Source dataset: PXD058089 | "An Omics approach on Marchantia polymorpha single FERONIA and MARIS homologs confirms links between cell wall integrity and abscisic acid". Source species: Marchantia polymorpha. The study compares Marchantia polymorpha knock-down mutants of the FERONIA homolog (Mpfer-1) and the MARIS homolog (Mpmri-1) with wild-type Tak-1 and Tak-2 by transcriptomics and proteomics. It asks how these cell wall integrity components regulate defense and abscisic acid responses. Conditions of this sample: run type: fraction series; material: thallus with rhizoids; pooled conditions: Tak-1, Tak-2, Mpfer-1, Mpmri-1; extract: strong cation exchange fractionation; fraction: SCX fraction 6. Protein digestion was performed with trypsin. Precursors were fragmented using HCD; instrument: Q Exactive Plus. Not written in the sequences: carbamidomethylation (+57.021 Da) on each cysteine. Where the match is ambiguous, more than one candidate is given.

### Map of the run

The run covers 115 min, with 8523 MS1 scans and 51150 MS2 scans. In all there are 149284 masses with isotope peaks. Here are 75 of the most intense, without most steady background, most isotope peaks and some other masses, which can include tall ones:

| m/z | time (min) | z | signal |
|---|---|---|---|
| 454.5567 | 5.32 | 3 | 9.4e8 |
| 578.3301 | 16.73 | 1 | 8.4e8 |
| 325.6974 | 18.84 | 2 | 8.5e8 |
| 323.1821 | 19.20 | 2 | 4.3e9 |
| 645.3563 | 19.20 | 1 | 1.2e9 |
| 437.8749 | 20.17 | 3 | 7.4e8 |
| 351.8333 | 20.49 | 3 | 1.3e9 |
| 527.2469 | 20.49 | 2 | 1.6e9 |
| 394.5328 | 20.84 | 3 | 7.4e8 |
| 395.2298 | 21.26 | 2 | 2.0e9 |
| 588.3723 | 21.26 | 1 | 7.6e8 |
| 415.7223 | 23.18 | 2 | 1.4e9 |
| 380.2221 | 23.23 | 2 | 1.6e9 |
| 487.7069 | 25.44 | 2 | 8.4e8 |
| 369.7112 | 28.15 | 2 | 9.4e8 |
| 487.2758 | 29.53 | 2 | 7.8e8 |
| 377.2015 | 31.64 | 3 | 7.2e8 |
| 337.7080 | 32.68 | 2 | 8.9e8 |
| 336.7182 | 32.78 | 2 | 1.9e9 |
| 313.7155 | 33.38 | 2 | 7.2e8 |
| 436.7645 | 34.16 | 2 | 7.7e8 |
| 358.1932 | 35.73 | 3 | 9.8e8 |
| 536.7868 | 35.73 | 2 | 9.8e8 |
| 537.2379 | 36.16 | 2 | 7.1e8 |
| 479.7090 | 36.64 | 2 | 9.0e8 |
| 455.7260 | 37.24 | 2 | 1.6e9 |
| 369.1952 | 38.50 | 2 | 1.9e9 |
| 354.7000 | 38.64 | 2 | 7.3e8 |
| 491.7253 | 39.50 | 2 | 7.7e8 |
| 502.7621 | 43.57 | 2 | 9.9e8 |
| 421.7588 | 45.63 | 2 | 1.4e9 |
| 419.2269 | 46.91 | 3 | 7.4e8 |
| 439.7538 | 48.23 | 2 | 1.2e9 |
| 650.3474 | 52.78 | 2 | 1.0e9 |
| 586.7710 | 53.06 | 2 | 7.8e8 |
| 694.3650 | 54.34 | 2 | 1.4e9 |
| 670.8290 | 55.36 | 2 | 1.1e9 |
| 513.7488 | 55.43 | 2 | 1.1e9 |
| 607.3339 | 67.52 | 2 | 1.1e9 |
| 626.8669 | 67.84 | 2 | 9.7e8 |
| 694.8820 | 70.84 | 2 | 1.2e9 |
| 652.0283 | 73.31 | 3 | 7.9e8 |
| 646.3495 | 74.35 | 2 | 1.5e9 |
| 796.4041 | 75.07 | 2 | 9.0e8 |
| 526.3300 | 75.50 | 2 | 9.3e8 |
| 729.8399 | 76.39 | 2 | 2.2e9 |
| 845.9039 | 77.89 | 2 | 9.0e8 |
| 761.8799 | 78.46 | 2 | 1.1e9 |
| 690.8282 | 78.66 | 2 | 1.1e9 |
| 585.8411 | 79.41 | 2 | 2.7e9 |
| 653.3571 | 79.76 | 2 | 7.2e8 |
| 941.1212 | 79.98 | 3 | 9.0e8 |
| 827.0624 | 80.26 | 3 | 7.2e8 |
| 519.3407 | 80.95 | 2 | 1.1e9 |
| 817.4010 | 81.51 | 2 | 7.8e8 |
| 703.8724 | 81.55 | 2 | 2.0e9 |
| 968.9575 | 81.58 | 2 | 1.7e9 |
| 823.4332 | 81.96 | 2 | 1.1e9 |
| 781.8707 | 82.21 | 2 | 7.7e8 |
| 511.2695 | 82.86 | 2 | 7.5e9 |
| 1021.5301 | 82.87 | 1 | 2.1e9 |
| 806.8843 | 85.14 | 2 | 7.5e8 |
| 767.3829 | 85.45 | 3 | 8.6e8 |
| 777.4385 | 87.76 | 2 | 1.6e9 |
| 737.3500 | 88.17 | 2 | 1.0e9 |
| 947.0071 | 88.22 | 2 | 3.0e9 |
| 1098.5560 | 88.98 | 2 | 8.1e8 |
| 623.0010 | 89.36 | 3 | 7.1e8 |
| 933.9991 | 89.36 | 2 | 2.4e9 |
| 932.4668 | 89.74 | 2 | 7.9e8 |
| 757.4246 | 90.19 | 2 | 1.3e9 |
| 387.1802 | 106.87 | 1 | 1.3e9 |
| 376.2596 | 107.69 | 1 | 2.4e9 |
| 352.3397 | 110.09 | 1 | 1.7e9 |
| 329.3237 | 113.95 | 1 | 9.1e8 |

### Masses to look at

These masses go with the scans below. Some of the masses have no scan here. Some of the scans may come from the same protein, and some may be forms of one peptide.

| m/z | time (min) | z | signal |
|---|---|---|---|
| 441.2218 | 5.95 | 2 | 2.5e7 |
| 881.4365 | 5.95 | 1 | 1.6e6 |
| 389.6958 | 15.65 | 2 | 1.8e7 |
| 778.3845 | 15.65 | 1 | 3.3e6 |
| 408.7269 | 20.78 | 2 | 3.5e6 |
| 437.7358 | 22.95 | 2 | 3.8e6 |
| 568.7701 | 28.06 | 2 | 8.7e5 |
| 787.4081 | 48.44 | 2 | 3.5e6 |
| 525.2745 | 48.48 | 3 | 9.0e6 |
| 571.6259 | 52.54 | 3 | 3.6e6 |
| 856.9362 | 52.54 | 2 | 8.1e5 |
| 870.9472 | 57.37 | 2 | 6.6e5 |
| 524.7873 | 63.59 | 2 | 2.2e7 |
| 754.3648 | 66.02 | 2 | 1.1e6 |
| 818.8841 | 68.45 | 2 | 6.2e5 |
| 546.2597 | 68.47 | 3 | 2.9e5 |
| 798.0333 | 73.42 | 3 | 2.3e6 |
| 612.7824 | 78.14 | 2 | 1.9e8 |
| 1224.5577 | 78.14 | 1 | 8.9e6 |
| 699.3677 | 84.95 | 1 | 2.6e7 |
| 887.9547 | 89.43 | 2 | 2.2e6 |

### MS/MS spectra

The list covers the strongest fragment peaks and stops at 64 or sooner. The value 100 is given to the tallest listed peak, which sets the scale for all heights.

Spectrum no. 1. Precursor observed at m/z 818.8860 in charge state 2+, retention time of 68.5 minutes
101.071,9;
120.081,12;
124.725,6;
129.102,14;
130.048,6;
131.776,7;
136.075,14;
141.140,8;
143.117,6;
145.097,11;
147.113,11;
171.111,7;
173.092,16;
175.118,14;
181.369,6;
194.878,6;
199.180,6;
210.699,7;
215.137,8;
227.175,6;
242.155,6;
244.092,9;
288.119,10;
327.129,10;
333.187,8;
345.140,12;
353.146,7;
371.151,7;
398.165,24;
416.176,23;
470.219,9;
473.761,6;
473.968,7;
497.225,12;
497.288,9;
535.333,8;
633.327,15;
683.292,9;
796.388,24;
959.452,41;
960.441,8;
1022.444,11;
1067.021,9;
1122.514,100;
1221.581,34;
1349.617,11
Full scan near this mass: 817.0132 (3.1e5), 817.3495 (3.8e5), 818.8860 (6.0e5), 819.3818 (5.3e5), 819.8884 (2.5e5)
What each peak is:
175.12 → y_1
333.19 → y_3
633.33 → y_6
796.39 → y_7
959.45 → y_8
1122.51 → y_9
1221.58 → y_10
173.09 → b_2
288.12 → b_3
345.14 → b_4
416.18 → b_5
327.13 → b_4-H2O
398.17 → b_5-H2O
497.23 → b_6-H2O
145.10 → a_2
143.12 → internal-AV-CO
171.11 → internal-AV
244.09 → internal-ADG
136.08 → imm. Y
Candidate: TADGAVYYYNSVTGR
How sure: 99%
Alternative assignments: none
Protein: WW domain-containing protein (AXG93_4874s1410, A0A176WHZ5)

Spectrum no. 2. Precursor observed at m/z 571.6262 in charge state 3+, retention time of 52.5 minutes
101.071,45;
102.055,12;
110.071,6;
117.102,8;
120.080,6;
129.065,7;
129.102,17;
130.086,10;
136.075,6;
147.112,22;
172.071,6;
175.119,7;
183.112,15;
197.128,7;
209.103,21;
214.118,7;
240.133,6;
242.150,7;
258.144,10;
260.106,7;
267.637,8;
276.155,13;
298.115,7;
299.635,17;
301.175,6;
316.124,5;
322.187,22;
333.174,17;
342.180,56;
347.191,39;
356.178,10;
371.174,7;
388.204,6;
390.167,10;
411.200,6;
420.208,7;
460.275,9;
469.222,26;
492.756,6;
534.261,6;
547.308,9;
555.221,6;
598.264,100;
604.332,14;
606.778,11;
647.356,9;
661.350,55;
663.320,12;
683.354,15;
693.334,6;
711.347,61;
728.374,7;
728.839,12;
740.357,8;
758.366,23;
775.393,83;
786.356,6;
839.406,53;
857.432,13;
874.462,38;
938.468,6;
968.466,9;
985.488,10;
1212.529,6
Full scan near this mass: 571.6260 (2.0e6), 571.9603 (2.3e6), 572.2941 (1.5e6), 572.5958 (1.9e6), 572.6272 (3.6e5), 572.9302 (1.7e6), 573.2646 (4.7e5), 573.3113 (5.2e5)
What each peak is:
147.11 → y_1
276.16 → y_2
347.19 → y_3
460.28 → y_4
547.31 → y_5
604.33 → y_6
661.35 → y_7
775.39 → y_8
388.20 → y_8²⁺
874.46 → y_9
209.10 → b_2
322.19 → b_3
469.22 → b_4
598.26 → b_5
299.64 → b_5²⁺
711.35 → b_6
356.18 → b_6²⁺
839.41 → b_7
420.21 → b_7²⁺
938.47 → b_8
129.10 → y_1-H2O
130.09 → y_1-NH3
258.14 → y_2-H2O
758.37 → y_8-NH3
857.43 → y_9-NH3
985.49 → y_10-NH3
492.76 → y_10-H2O²⁺
693.33 → b_6-H2O
411.20 → b_7-H2O²⁺
683.35 → a_6
172.07 → internal-NG
214.12 → internal-VN
242.15 → internal-IQ
316.12 → internal-NGGS
390.17 → internal-LM(+15.99)E
101.07 → imm. Q
102.06 → imm. E
110.07 → imm. H
Candidate: AHLM(+15.99)EIQVNGGSIAEK
How sure: 99%
Alternative assignments: none
Protein: Ribosomal protein L3 (AXG93_461s1200, A0A176VDP4)

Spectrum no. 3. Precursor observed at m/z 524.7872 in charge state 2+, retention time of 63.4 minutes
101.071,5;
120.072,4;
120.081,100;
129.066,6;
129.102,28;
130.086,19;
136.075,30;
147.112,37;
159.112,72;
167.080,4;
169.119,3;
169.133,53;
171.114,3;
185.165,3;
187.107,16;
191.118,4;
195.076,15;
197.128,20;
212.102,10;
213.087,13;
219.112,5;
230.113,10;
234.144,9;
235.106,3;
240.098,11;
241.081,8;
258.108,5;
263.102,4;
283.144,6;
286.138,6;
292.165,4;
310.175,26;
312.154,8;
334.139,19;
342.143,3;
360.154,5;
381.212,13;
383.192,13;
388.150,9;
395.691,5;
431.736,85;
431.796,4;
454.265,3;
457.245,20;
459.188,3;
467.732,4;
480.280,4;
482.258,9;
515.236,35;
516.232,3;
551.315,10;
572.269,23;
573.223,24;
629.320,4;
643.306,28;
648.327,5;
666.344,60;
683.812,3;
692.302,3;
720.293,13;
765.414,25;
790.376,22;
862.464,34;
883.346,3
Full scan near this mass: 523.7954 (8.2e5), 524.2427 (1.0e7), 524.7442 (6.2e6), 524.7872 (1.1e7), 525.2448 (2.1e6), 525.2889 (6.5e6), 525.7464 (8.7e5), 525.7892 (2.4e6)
What each peak is:
147.11 → y_1
234.14 → y_2
381.21 → y_3
480.28 → y_4
551.32 → y_5
666.34 → y_6
765.41 → y_7
862.46 → y_8
431.74 → y_8²⁺
187.11 → b_2
129.10 → y_1-H2O
130.09 → y_1-NH3
648.33 → y_6-H2O
159.11 → a_2
169.13 → internal-VP-CO
171.11 → internal-AV
197.13 → internal-VP
235.11 → internal-FS
286.14 → internal-VDA
312.15 → internal-PVD
383.19 → internal-PVDA
482.26 → internal-PVDAV
120.08 → imm. F
Candidate: SVPVDAVFSK
How sure: 99%
Alternative assignments: none
Protein: Ribosomal protein L3 (AXG93_461s1200, A0A176VDP4)
Probably mixed in: QEFADFYK (2+, m/z 524.24): b_2 258.11, y_2 310.18, y_3 457.25, y_4 572.27, y_5 643.31, y_6 790.38

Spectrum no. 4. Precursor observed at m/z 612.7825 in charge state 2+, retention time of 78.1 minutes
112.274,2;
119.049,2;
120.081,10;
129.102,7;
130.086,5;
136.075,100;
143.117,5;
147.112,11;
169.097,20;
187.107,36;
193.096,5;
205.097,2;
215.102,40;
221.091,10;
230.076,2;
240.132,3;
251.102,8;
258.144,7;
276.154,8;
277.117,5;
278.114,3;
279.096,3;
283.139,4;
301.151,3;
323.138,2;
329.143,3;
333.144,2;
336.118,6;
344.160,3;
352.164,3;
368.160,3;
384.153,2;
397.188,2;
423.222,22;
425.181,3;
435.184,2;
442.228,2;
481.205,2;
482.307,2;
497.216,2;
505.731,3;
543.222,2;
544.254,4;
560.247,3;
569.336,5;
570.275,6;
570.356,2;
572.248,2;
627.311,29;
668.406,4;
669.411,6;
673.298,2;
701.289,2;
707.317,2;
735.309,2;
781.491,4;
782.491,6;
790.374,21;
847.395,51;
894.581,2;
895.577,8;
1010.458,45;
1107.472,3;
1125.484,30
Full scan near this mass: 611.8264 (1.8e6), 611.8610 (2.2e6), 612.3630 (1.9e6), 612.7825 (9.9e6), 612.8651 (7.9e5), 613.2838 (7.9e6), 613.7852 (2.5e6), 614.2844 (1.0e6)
What each peak is:
147.11 → y_1
276.15 → y_2
423.22 → y_3
627.31 → y_5
790.37 → y_6
847.40 → y_7
1010.46 → y_8
505.73 → y_8²⁺
1125.48 → y_9
215.10 → b_2
435.18 → b_4
129.10 → y_1-H2O
130.09 → y_1-NH3
258.14 → y_2-H2O
497.22 → y_8-NH3²⁺
1107.47 → y_9-H2O
187.11 → a_2
193.10 → internal-YG-CO
205.10 → internal-GF
221.09 → internal-YG
251.10 → internal-DY-CO
277.12 → internal-FE
278.11 → internal-GYG
279.10 → internal-DY
336.12 → internal-DYG
352.16 → internal-GFF
368.16 → internal-YGF
384.15 → internal-YGY
425.18 → internal-GYGF
481.21 → internal-GFFE
120.08 → imm. F
136.08 → imm. Y
Candidate: VDYGYGFFEK
How sure: 99%
Alternative assignments: none
Protein: Ribosomal protein L3 (AXG93_461s1200, A0A176VDP4)
Probably mixed in: GDGVILVSPPLR (2+, m/z 611.86): b_3 230.08, b_4 329.14, b_5 442.23, y_4 482.31, y_5 569.34, y_6 668.41, y_7 781.49

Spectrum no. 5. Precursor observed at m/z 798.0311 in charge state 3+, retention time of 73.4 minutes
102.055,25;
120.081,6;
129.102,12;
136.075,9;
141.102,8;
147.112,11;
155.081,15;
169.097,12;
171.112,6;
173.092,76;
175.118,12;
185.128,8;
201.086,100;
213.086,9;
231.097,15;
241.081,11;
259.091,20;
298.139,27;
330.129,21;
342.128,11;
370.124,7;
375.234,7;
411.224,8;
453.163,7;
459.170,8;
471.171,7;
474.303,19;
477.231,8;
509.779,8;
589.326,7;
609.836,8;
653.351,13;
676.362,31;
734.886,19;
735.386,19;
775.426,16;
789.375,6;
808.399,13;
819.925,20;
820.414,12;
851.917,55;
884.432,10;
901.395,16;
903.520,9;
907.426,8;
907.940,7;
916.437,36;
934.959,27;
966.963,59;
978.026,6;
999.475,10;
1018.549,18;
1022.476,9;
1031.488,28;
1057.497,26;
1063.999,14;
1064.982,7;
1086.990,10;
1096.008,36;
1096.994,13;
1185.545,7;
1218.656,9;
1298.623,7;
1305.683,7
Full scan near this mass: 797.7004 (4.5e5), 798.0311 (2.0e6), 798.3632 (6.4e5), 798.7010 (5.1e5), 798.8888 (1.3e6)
What each peak is:
175.12 → y_1
375.23 → y_3
474.30 → y_4
589.33 → y_5
676.36 → y_6
775.43 → y_7
903.52 → y_8
1018.55 → y_9
509.78 → y_9²⁺
1218.66 → y_11
609.84 → y_11²⁺
1305.68 → y_12
653.35 → y_12²⁺
734.89 → y_13²⁺
808.40 → y_14²⁺
851.92 → y_15²⁺
916.44 → y_16²⁺
966.96 → y_17²⁺
1031.49 → y_18²⁺
1096.01 → y_19²⁺
201.09 → b_2
330.13 → b_3
459.17 → b_4
884.43 → y_16-CH4SO²⁺
907.43 → y_16-H2O²⁺
934.96 → y_17-CH4SO²⁺
1022.48 → y_18-H2O²⁺
1064.00 → y_19-CH4SO²⁺
1086.99 → y_19-H2O²⁺
173.09 → a_2
213.09 → internal-ET-H2O
231.10 → internal-ET
241.08 → internal-EE-H2O
259.09 → internal-EE
102.06 → imm. E
136.08 → imm. Y
735.39 → y_13²⁺ M+1
Candidate: AEEETESM(+15.99)YSSIDKVSDVISR isolated at M+1
How sure: 99%
Alternative assignments: none
Protein: Sigma 54 modulation/S30EA ribosomal protein C-terminal domain-containing protein (AXG93_1513s1140, A0A176W9G9)

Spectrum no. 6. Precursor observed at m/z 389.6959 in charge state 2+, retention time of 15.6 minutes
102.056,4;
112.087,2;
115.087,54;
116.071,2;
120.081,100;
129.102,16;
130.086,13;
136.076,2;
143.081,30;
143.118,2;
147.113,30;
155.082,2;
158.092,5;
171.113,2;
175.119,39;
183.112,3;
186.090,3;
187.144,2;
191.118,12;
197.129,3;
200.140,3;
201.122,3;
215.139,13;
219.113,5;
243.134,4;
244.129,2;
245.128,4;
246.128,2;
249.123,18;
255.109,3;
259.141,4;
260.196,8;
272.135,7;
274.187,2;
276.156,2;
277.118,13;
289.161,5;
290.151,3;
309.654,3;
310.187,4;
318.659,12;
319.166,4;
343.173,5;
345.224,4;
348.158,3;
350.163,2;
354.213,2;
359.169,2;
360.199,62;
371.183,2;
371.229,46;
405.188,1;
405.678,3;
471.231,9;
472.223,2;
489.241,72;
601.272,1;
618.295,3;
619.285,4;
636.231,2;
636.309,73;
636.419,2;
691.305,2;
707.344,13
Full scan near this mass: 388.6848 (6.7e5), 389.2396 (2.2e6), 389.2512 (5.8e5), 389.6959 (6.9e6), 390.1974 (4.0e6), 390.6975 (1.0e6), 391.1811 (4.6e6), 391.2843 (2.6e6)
What each peak is:
175.12 → y_1
289.16 → y_2
360.20 → y_3
489.24 → y_4
636.31 → y_5
318.66 → y_5²⁺
707.34 → y_6
143.08 → b_2
290.15 → b_3
158.09 → y_1-NH3
343.17 → y_3-NH3
471.23 → y_4-H2O
618.30 → y_5-H2O
619.29 → y_5-NH3
309.65 → y_5-H2O²⁺
472.22 → b_5-H2O
115.09 → a_2
191.12 → internal-AF-CO
219.11 → internal-AF
249.12 → internal-FE-CO
277.12 → internal-FE
348.16 → internal-AFE
102.06 → imm. E
112.09 → imm. R-NH3
120.08 → imm. F
Candidate: AAFEANR
How sure: 99%
Alternative assignments: none
Protein: NADH dehydrogenase [ubiquinone] 1 beta subcomplex subunit 9 (Mp_1g26810, A0AAF6AUN0)

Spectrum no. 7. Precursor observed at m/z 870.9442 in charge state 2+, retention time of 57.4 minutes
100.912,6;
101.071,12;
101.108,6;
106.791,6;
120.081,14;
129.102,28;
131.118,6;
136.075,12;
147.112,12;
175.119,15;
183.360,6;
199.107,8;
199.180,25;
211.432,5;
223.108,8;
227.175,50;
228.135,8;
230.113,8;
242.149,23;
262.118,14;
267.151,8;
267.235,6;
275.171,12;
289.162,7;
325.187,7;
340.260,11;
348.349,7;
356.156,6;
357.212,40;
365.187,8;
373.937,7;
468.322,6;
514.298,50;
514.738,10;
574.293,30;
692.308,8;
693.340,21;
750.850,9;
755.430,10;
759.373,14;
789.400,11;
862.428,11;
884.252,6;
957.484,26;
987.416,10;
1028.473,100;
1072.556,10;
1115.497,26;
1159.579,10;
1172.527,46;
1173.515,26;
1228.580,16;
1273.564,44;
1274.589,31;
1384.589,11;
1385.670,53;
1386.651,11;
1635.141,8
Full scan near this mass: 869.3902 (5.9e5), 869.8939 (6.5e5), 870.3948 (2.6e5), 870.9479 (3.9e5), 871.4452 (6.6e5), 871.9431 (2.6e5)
What each peak is:
175.12 → y_1
289.16 → y_2
574.29 → y_5
759.37 → y_7
1028.47 → y_10
514.74 → y_10²⁺
1115.50 → y_11
1172.53 → y_12
1273.56 → y_13
227.18 → b_2
340.26 → b_3
468.32 → b_4
1384.59 → y_14-NH3
692.31 → y_14-H2O²⁺
199.18 → a_2
862.43 → precursor-NH3²⁺
199.11 → internal-PT
230.11 → internal-QT
242.15 → internal-IQ
101.07 → imm. Q
Candidate: LLIQTGSPGDANPTSNR
How sure: 99%
Alternative assignments: none
Protein: DUF1664 domain-containing protein (AXG93_1998s1010, A0A176VLQ6)
Probably mixed in: KIDPESGMEQLPAAGAK (2+, m/z 871.45): y_1 147.11, y_3 275.17, b_3 357.21, y_6 514.30, y_12 1159.58, b_11 1228.58, y_14 1385.67

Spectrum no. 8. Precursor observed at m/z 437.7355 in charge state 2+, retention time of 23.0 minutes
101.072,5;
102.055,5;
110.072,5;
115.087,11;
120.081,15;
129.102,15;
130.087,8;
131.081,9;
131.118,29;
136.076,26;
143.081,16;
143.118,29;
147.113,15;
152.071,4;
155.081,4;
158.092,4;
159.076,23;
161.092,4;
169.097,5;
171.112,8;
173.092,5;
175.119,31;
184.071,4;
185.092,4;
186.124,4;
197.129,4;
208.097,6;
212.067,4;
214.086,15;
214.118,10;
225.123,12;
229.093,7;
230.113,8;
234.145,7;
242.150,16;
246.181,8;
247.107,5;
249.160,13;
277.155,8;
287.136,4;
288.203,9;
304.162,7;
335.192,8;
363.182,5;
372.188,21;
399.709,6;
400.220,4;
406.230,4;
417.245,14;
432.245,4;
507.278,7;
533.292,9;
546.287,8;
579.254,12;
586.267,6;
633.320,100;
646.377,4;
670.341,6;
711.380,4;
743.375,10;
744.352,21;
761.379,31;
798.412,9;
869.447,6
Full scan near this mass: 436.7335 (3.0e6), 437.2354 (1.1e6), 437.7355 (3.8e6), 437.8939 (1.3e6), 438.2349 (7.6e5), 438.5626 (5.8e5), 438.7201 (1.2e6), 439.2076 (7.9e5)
What each peak is:
175.12 → y_1
304.16 → y_2
417.25 → y_3
546.29 → y_4
633.32 → y_5
761.38 → y_6
242.15 → b_2
158.09 → y_1-NH3
287.14 → y_2-NH3
400.22 → y_3-NH3
743.38 → y_6-H2O
744.35 → y_6-NH3
372.19 → y_6-H2O²⁺
225.12 → b_2-NH3
101.07 → imm. Q
102.06 → imm. E
Candidate: IQSELER
How sure: 98%
Alternative assignments: none
Protein: Ribosomal protein L3 (AXG93_461s1200, A0A176VDP4)

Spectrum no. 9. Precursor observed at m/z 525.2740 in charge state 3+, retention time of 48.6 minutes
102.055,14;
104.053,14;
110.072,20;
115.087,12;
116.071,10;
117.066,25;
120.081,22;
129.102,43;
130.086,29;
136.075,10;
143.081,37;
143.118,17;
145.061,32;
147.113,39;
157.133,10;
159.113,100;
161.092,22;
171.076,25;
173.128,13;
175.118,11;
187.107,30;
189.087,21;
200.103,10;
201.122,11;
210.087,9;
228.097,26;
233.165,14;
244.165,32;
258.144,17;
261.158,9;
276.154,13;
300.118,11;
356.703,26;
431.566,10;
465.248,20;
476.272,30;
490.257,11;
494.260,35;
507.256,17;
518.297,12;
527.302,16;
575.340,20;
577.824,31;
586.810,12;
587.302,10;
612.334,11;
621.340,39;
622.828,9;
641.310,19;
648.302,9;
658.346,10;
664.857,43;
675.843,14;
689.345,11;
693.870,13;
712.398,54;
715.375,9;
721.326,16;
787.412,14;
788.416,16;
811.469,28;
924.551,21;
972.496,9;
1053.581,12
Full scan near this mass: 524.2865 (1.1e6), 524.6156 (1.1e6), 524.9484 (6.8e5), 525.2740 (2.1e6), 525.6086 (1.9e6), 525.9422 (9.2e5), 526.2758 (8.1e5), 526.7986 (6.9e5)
What each peak is:
147.11 → y_1
276.15 → y_2
476.27 → y_4
575.34 → y_5
712.40 → y_6
356.70 → y_6²⁺
811.47 → y_7
924.55 → y_8
527.30 → y_9²⁺
577.82 → y_10²⁺
621.34 → y_11²⁺
664.86 → y_12²⁺
715.38 → y_13²⁺
145.06 → b_2
129.10 → y_1-H2O
130.09 → y_1-NH3
258.14 → y_2-H2O
518.30 → y_9-H2O²⁺
612.33 → y_11-H2O²⁺
228.10 → b_3-H2O
117.07 → a_2
161.09 → internal-ST-CO
171.08 → internal-ST-H2O
173.13 → internal-VT-CO
189.09 → internal-ST
201.12 → internal-VT
102.06 → imm. E
110.07 → imm. H
Candidate: GSTSSTELVHVTVEK
How sure: 99%
Alternative assignments: none
Protein: RNA-polymerase II-associated protein 3-like C-terminal domain-containing protein (Mp_5g17360, A0AAF6BJB7)

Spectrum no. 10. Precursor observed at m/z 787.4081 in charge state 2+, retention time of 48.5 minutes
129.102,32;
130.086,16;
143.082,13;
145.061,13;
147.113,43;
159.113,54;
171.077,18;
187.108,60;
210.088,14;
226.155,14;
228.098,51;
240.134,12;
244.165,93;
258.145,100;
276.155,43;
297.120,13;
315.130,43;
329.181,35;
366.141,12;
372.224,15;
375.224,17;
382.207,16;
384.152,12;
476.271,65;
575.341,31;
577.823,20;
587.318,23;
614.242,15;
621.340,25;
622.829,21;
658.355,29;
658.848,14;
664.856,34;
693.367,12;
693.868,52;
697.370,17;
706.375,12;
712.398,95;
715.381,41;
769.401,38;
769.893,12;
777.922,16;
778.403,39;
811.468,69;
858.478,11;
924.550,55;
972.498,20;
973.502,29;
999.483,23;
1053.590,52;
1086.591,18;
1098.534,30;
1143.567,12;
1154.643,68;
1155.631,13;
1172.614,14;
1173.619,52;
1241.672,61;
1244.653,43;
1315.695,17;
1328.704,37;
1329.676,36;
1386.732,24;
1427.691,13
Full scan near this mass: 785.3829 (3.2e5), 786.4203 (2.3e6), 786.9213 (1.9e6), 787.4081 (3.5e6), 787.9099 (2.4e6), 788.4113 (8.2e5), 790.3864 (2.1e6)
The same neutral mass as scan 9, at another charge and at about the same time. Recurring here: that scan's y_5, y_6, y_7, y_8, y_10²⁺, y_11²⁺, y_12²⁺ and y_13²⁺.
What each peak is:
147.11 → y_1
276.16 → y_2
375.22 → y_3
476.27 → y_4
575.34 → y_5
712.40 → y_6
811.47 → y_7
924.55 → y_8
1053.59 → y_9
1154.64 → y_10
577.82 → y_10²⁺
1241.67 → y_11
621.34 → y_11²⁺
1328.70 → y_12
664.86 → y_12²⁺
715.38 → y_13²⁺
145.06 → b_2
1098.53 → b_11
1427.69 → b_14
129.10 → y_1-H2O
130.09 → y_1-NH3
258.15 → y_2-H2O
706.38 → y_13-H2O²⁺
228.10 → b_3-H2O
315.13 → b_4-H2O
778.40 → precursor-H2O²⁺
Candidate: GSTSSTELVHVTVEK
How sure: 99%
Alternative assignments: none
Protein: RNA-polymerase II-associated protein 3-like C-terminal domain-containing protein (Mp_5g17360, A0AAF6BJB7)
Probably mixed in: SVAAASLDEDKLQPK (2+, m/z 786.42): b_2 187.11, y_2 244.17, b_4 329.18, y_3 372.22, y_8 972.50, y_10 1172.61

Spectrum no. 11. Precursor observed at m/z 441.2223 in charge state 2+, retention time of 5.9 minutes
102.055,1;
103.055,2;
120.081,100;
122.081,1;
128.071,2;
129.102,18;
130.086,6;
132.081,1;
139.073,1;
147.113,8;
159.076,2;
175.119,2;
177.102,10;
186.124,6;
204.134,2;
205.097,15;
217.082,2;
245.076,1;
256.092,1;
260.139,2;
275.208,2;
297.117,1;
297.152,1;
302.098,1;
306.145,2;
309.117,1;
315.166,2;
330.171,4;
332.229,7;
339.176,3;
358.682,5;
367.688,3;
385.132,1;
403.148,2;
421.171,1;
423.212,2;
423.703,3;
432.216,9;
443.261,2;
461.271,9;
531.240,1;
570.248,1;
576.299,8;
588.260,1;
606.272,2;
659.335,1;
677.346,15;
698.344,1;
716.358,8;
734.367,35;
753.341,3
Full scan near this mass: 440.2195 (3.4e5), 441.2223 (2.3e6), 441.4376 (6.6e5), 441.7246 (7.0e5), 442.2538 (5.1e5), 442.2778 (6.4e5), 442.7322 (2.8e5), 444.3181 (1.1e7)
What each peak is:
147.11 → y_1
275.21 → y_2
332.23 → y_3
461.27 → y_4
576.30 → y_5
677.35 → y_6
339.18 → y_6²⁺
734.37 → y_7
367.69 → y_7²⁺
205.10 → b_2
306.15 → b_3
421.17 → b_4
129.10 → y_1-H2O
130.09 → y_1-NH3
443.26 → y_4-H2O
659.34 → y_6-H2O
330.17 → y_6-H2O²⁺
716.36 → y_7-H2O
358.68 → y_7-H2O²⁺
177.10 → a_2
432.22 → precursor-H2O²⁺
159.08 → internal-GT
186.12 → internal-GK
217.08 → internal-TD
245.08 → internal-DE
302.10 → internal-DEG
315.17 → internal-EGK
403.15 → internal-GTDE
102.06 → imm. E
120.08 → imm. F
Candidate: FGTDEGKK
How sure: 99%
Alternative assignments: none
Protein: Ribosomal protein L3 (AXG93_461s1200, A0A176VDP4)

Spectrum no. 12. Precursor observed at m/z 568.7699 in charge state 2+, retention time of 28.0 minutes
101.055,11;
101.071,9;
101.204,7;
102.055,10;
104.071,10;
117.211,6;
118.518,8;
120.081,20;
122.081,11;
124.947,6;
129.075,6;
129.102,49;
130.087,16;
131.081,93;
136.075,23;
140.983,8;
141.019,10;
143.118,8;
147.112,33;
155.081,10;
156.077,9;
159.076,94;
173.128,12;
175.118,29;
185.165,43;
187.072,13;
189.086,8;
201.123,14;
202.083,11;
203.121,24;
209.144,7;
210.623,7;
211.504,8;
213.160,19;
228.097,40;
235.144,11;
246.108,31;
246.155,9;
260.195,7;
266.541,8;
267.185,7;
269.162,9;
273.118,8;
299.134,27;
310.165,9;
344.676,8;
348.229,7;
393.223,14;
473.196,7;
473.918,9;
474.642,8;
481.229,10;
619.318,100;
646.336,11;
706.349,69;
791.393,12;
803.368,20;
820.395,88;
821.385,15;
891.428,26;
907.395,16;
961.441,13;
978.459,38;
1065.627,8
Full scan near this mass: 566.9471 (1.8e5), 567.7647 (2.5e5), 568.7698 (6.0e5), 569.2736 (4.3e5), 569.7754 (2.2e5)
What each peak is:
175.12 → y_1
246.16 → y_2
393.22 → y_3
619.32 → y_5
310.17 → y_5²⁺
706.35 → y_6
820.40 → y_7
891.43 → y_8
978.46 → y_9
159.08 → b_2
246.11 → b_3
344.68 → y_6-H2O²⁺
803.37 → y_7-NH3
961.44 → y_9-NH3
228.10 → b_3-H2O
299.13 → b_4-H2O
131.08 → a_2
202.08 → internal-NS
273.12 → internal-SAN
102.06 → imm. E
120.08 → imm. F
Candidate: SASANSPEFAR
How sure: 99%
Alternative assignments: none
Protein: Pectinesterase (AXG93_4295s2050, A0A176WAU6)

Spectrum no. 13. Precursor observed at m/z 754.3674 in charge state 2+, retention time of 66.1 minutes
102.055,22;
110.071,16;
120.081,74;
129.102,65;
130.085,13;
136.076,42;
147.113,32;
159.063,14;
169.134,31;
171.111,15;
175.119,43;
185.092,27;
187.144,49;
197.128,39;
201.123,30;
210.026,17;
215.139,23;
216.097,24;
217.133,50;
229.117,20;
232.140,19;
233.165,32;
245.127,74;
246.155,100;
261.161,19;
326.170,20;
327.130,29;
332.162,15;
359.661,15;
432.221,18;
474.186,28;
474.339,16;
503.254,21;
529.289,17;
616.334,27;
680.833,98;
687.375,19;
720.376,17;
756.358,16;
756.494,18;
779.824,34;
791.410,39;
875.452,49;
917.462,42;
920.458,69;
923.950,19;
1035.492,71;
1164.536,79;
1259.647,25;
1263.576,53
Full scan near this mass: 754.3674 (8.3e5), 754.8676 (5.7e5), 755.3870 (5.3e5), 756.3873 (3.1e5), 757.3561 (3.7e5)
What each peak is:
175.12 → y_1
246.16 → y_2
432.22 → y_4
503.25 → y_5
616.33 → y_6
687.38 → y_7
875.45 → y_9
1035.49 → y_10
1164.54 → y_11
1263.58 → y_12
680.83 → y_13²⁺
245.13 → b_2
217.13 → a_2
169.13 → internal-PV-CO
197.13 → internal-PV
201.12 → internal-VE-CO
229.12 → internal-VE
326.17 → internal-PVE
102.06 → imm. E
120.08 → imm. F
Candidate: FPVECSTALAADAR
How sure: 99%
Alternative assignments: none
Protein: Pectinesterase (AXG93_4295s2050, A0A176WAU6)

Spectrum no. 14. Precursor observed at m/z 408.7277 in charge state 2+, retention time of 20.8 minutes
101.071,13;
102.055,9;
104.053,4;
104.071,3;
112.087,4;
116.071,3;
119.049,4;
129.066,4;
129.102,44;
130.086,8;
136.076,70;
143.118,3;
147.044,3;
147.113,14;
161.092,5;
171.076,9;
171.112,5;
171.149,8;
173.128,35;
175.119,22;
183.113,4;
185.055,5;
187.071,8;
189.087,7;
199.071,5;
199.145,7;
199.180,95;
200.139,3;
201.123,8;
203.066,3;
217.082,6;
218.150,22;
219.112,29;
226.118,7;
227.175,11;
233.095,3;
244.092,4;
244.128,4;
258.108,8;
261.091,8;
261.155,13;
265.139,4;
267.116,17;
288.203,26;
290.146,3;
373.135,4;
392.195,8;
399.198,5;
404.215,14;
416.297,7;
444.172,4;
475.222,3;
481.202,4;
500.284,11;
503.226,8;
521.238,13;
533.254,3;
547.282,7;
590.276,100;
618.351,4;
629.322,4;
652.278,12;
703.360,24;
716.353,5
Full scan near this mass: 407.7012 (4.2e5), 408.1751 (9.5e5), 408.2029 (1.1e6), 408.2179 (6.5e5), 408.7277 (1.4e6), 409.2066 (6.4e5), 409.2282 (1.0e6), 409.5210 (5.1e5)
What each peak is:
147.11 → y_1
218.15 → y_2
404.22 → y_4
533.25 → y_5
590.28 → y_6
703.36 → y_7
227.18 → b_2
129.10 → y_1-H2O
130.09 → y_1-NH3
200.14 → y_2-H2O
201.12 → y_2-NH3
199.18 → a_2
244.09 → internal-GEG
258.11 → internal-GEA
373.14 → internal-GEGE
102.06 → imm. E
Candidate: LIGEGEAK
How sure: 99%
Alternative assignments: none
Protein: NADH dehydrogenase [ubiquinone] 1 beta subcomplex subunit 9 (Mp_1g26810, A0AAF6AUN0)

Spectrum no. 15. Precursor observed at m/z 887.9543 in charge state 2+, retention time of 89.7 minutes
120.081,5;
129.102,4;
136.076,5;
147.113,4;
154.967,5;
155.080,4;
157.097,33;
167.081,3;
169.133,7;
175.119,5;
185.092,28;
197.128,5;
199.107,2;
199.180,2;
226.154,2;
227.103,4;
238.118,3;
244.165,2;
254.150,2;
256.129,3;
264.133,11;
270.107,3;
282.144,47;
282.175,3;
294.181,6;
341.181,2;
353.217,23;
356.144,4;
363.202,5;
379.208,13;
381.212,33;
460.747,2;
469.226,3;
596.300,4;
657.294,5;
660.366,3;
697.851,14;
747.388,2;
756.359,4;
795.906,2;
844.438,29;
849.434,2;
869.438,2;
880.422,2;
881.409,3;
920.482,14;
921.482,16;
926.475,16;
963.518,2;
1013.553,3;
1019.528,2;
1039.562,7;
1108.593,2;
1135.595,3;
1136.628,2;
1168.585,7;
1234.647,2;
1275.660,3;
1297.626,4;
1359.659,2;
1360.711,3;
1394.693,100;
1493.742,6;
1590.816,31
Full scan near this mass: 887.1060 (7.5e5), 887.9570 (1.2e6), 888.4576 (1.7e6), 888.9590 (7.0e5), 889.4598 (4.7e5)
What each peak is:
175.12 → y_1
379.21 → y_3
657.29 → y_5
756.36 → y_6
869.44 → y_7
926.48 → y_8
1039.56 → y_9
1168.59 → y_10
1297.63 → y_11
1394.69 → y_12
697.85 → y_12²⁺
1493.74 → y_13
747.39 → y_13²⁺
1590.82 → y_14
795.91 → y_14²⁺
844.44 → y_15²⁺
185.09 → b_2
282.14 → b_3
381.21 → b_4
849.43 → b_8
1019.53 → b_10
167.08 → b_2-H2O
264.13 → b_3-H2O
363.20 → b_4-H2O
157.10 → a_2
254.15 → a_3
353.22 → a_4
169.13 → internal-PV-CO
197.13 → internal-PV
199.11 → internal-PE-CO
227.10 → internal-PE
294.18 → internal-PPV
356.14 → internal-PEE
469.23 → internal-PEEI
120.08 → imm. F
136.08 → imm. Y
Candidate: SPPVPEEIGLVYDFGR
How sure: 99%
Alternative assignments: none
Protein: NADH dehydrogenase [ubiquinone] 1 beta subcomplex subunit 9 (Mp_1g26810, A0AAF6AUN0)

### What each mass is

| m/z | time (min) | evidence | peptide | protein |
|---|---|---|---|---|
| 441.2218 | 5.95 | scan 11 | FGTDEGKK | Ribosomal protein L3 (A0A176VDP4) |
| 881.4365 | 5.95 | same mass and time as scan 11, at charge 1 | FGTDEGKK | Ribosomal protein L3 (A0A176VDP4) |
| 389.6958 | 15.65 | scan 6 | AAFEANR | NADH dehydrogenase [ubiquinone] 1 beta subcomplex subunit 9 (A0AAF6AUN0) |
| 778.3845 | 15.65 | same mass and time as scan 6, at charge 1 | AAFEANR | NADH dehydrogenase [ubiquinone] 1 beta subcomplex subunit 9 (A0AAF6AUN0) |
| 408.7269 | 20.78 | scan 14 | LIGEGEAK | NADH dehydrogenase [ubiquinone] 1 beta subcomplex subunit 9 (A0AAF6AUN0) |
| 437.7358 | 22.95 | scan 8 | IQSELER | Ribosomal protein L3 (A0A176VDP4) |
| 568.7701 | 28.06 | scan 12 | SASANSPEFAR | Pectinesterase (A0A176WAU6) |
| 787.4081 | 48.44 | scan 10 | GSTSSTELVHVTVEK | RNA-polymerase II-associated protein 3-like C-terminal domain-containing protein (A0AAF6BJB7) |
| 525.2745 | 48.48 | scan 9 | GSTSSTELVHVTVEK | RNA-polymerase II-associated protein 3-like C-terminal domain-containing protein (A0AAF6BJB7) |
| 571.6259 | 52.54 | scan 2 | AHLM(+15.99)EIQVNGGSIAEK | Ribosomal protein L3 (A0A176VDP4) |
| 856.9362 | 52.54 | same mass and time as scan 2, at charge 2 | AHLM(+15.99)EIQVNGGSIAEK | Ribosomal protein L3 (A0A176VDP4) |
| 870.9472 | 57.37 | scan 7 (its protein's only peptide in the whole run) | LLIQTGSPGDANPTSNR | DUF1664 domain-containing protein (A0A176VLQ6) (rests on one peptide) |
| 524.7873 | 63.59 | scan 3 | SVPVDAVFSK | Ribosomal protein L3 (A0A176VDP4) |
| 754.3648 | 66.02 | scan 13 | FPVECSTALAADAR | Pectinesterase (A0A176WAU6) |
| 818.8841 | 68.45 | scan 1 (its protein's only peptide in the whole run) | TADGAVYYYNSVTGR | WW domain-containing protein (A0A176WHZ5) (rests on one peptide) |
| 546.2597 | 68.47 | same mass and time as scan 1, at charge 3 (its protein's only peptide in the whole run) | TADGAVYYYNSVTGR | WW domain-containing protein (A0A176WHZ5) (rests on one peptide) |
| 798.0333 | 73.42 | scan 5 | AEEETESM(+15.99)YSSIDKVSDVISR isolated at M+1 | Sigma 54 modulation/S30EA ribosomal protein C-terminal domain-containing protein (A0A176W9G9) |
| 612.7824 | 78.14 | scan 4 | VDYGYGFFEK | Ribosomal protein L3 (A0A176VDP4) |
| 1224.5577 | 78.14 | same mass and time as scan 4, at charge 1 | VDYGYGFFEK | Ribosomal protein L3 (A0A176VDP4) |
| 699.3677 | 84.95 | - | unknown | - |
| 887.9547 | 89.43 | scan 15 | SPPVPEEIGLVYDFGR | NADH dehydrogenase [ubiquinone] 1 beta subcomplex subunit 9 (A0AAF6AUN0) |

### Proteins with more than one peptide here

- Scans 2, 3, 4, 8 and 11: 5 peptides of Ribosomal protein L3 (AXG93_461s1200, A0A176VDP4). These scans cover residues 137-144, 146-152 and 179-214 of its 389 residues.
- Scans 6, 14 and 15: 3 peptides of NADH dehydrogenase [ubiquinone] 1 beta subcomplex subunit 9 (Mp_1g26810, A0AAF6AUN0). These scans cover residues 47-53, 64-71 and 95-110 of its 116 residues.
- Scans 12 and 13: 2 peptides of Pectinesterase (AXG93_4295s2050, A0A176WAU6). These scans cover residues 56-80 of its 570 residues.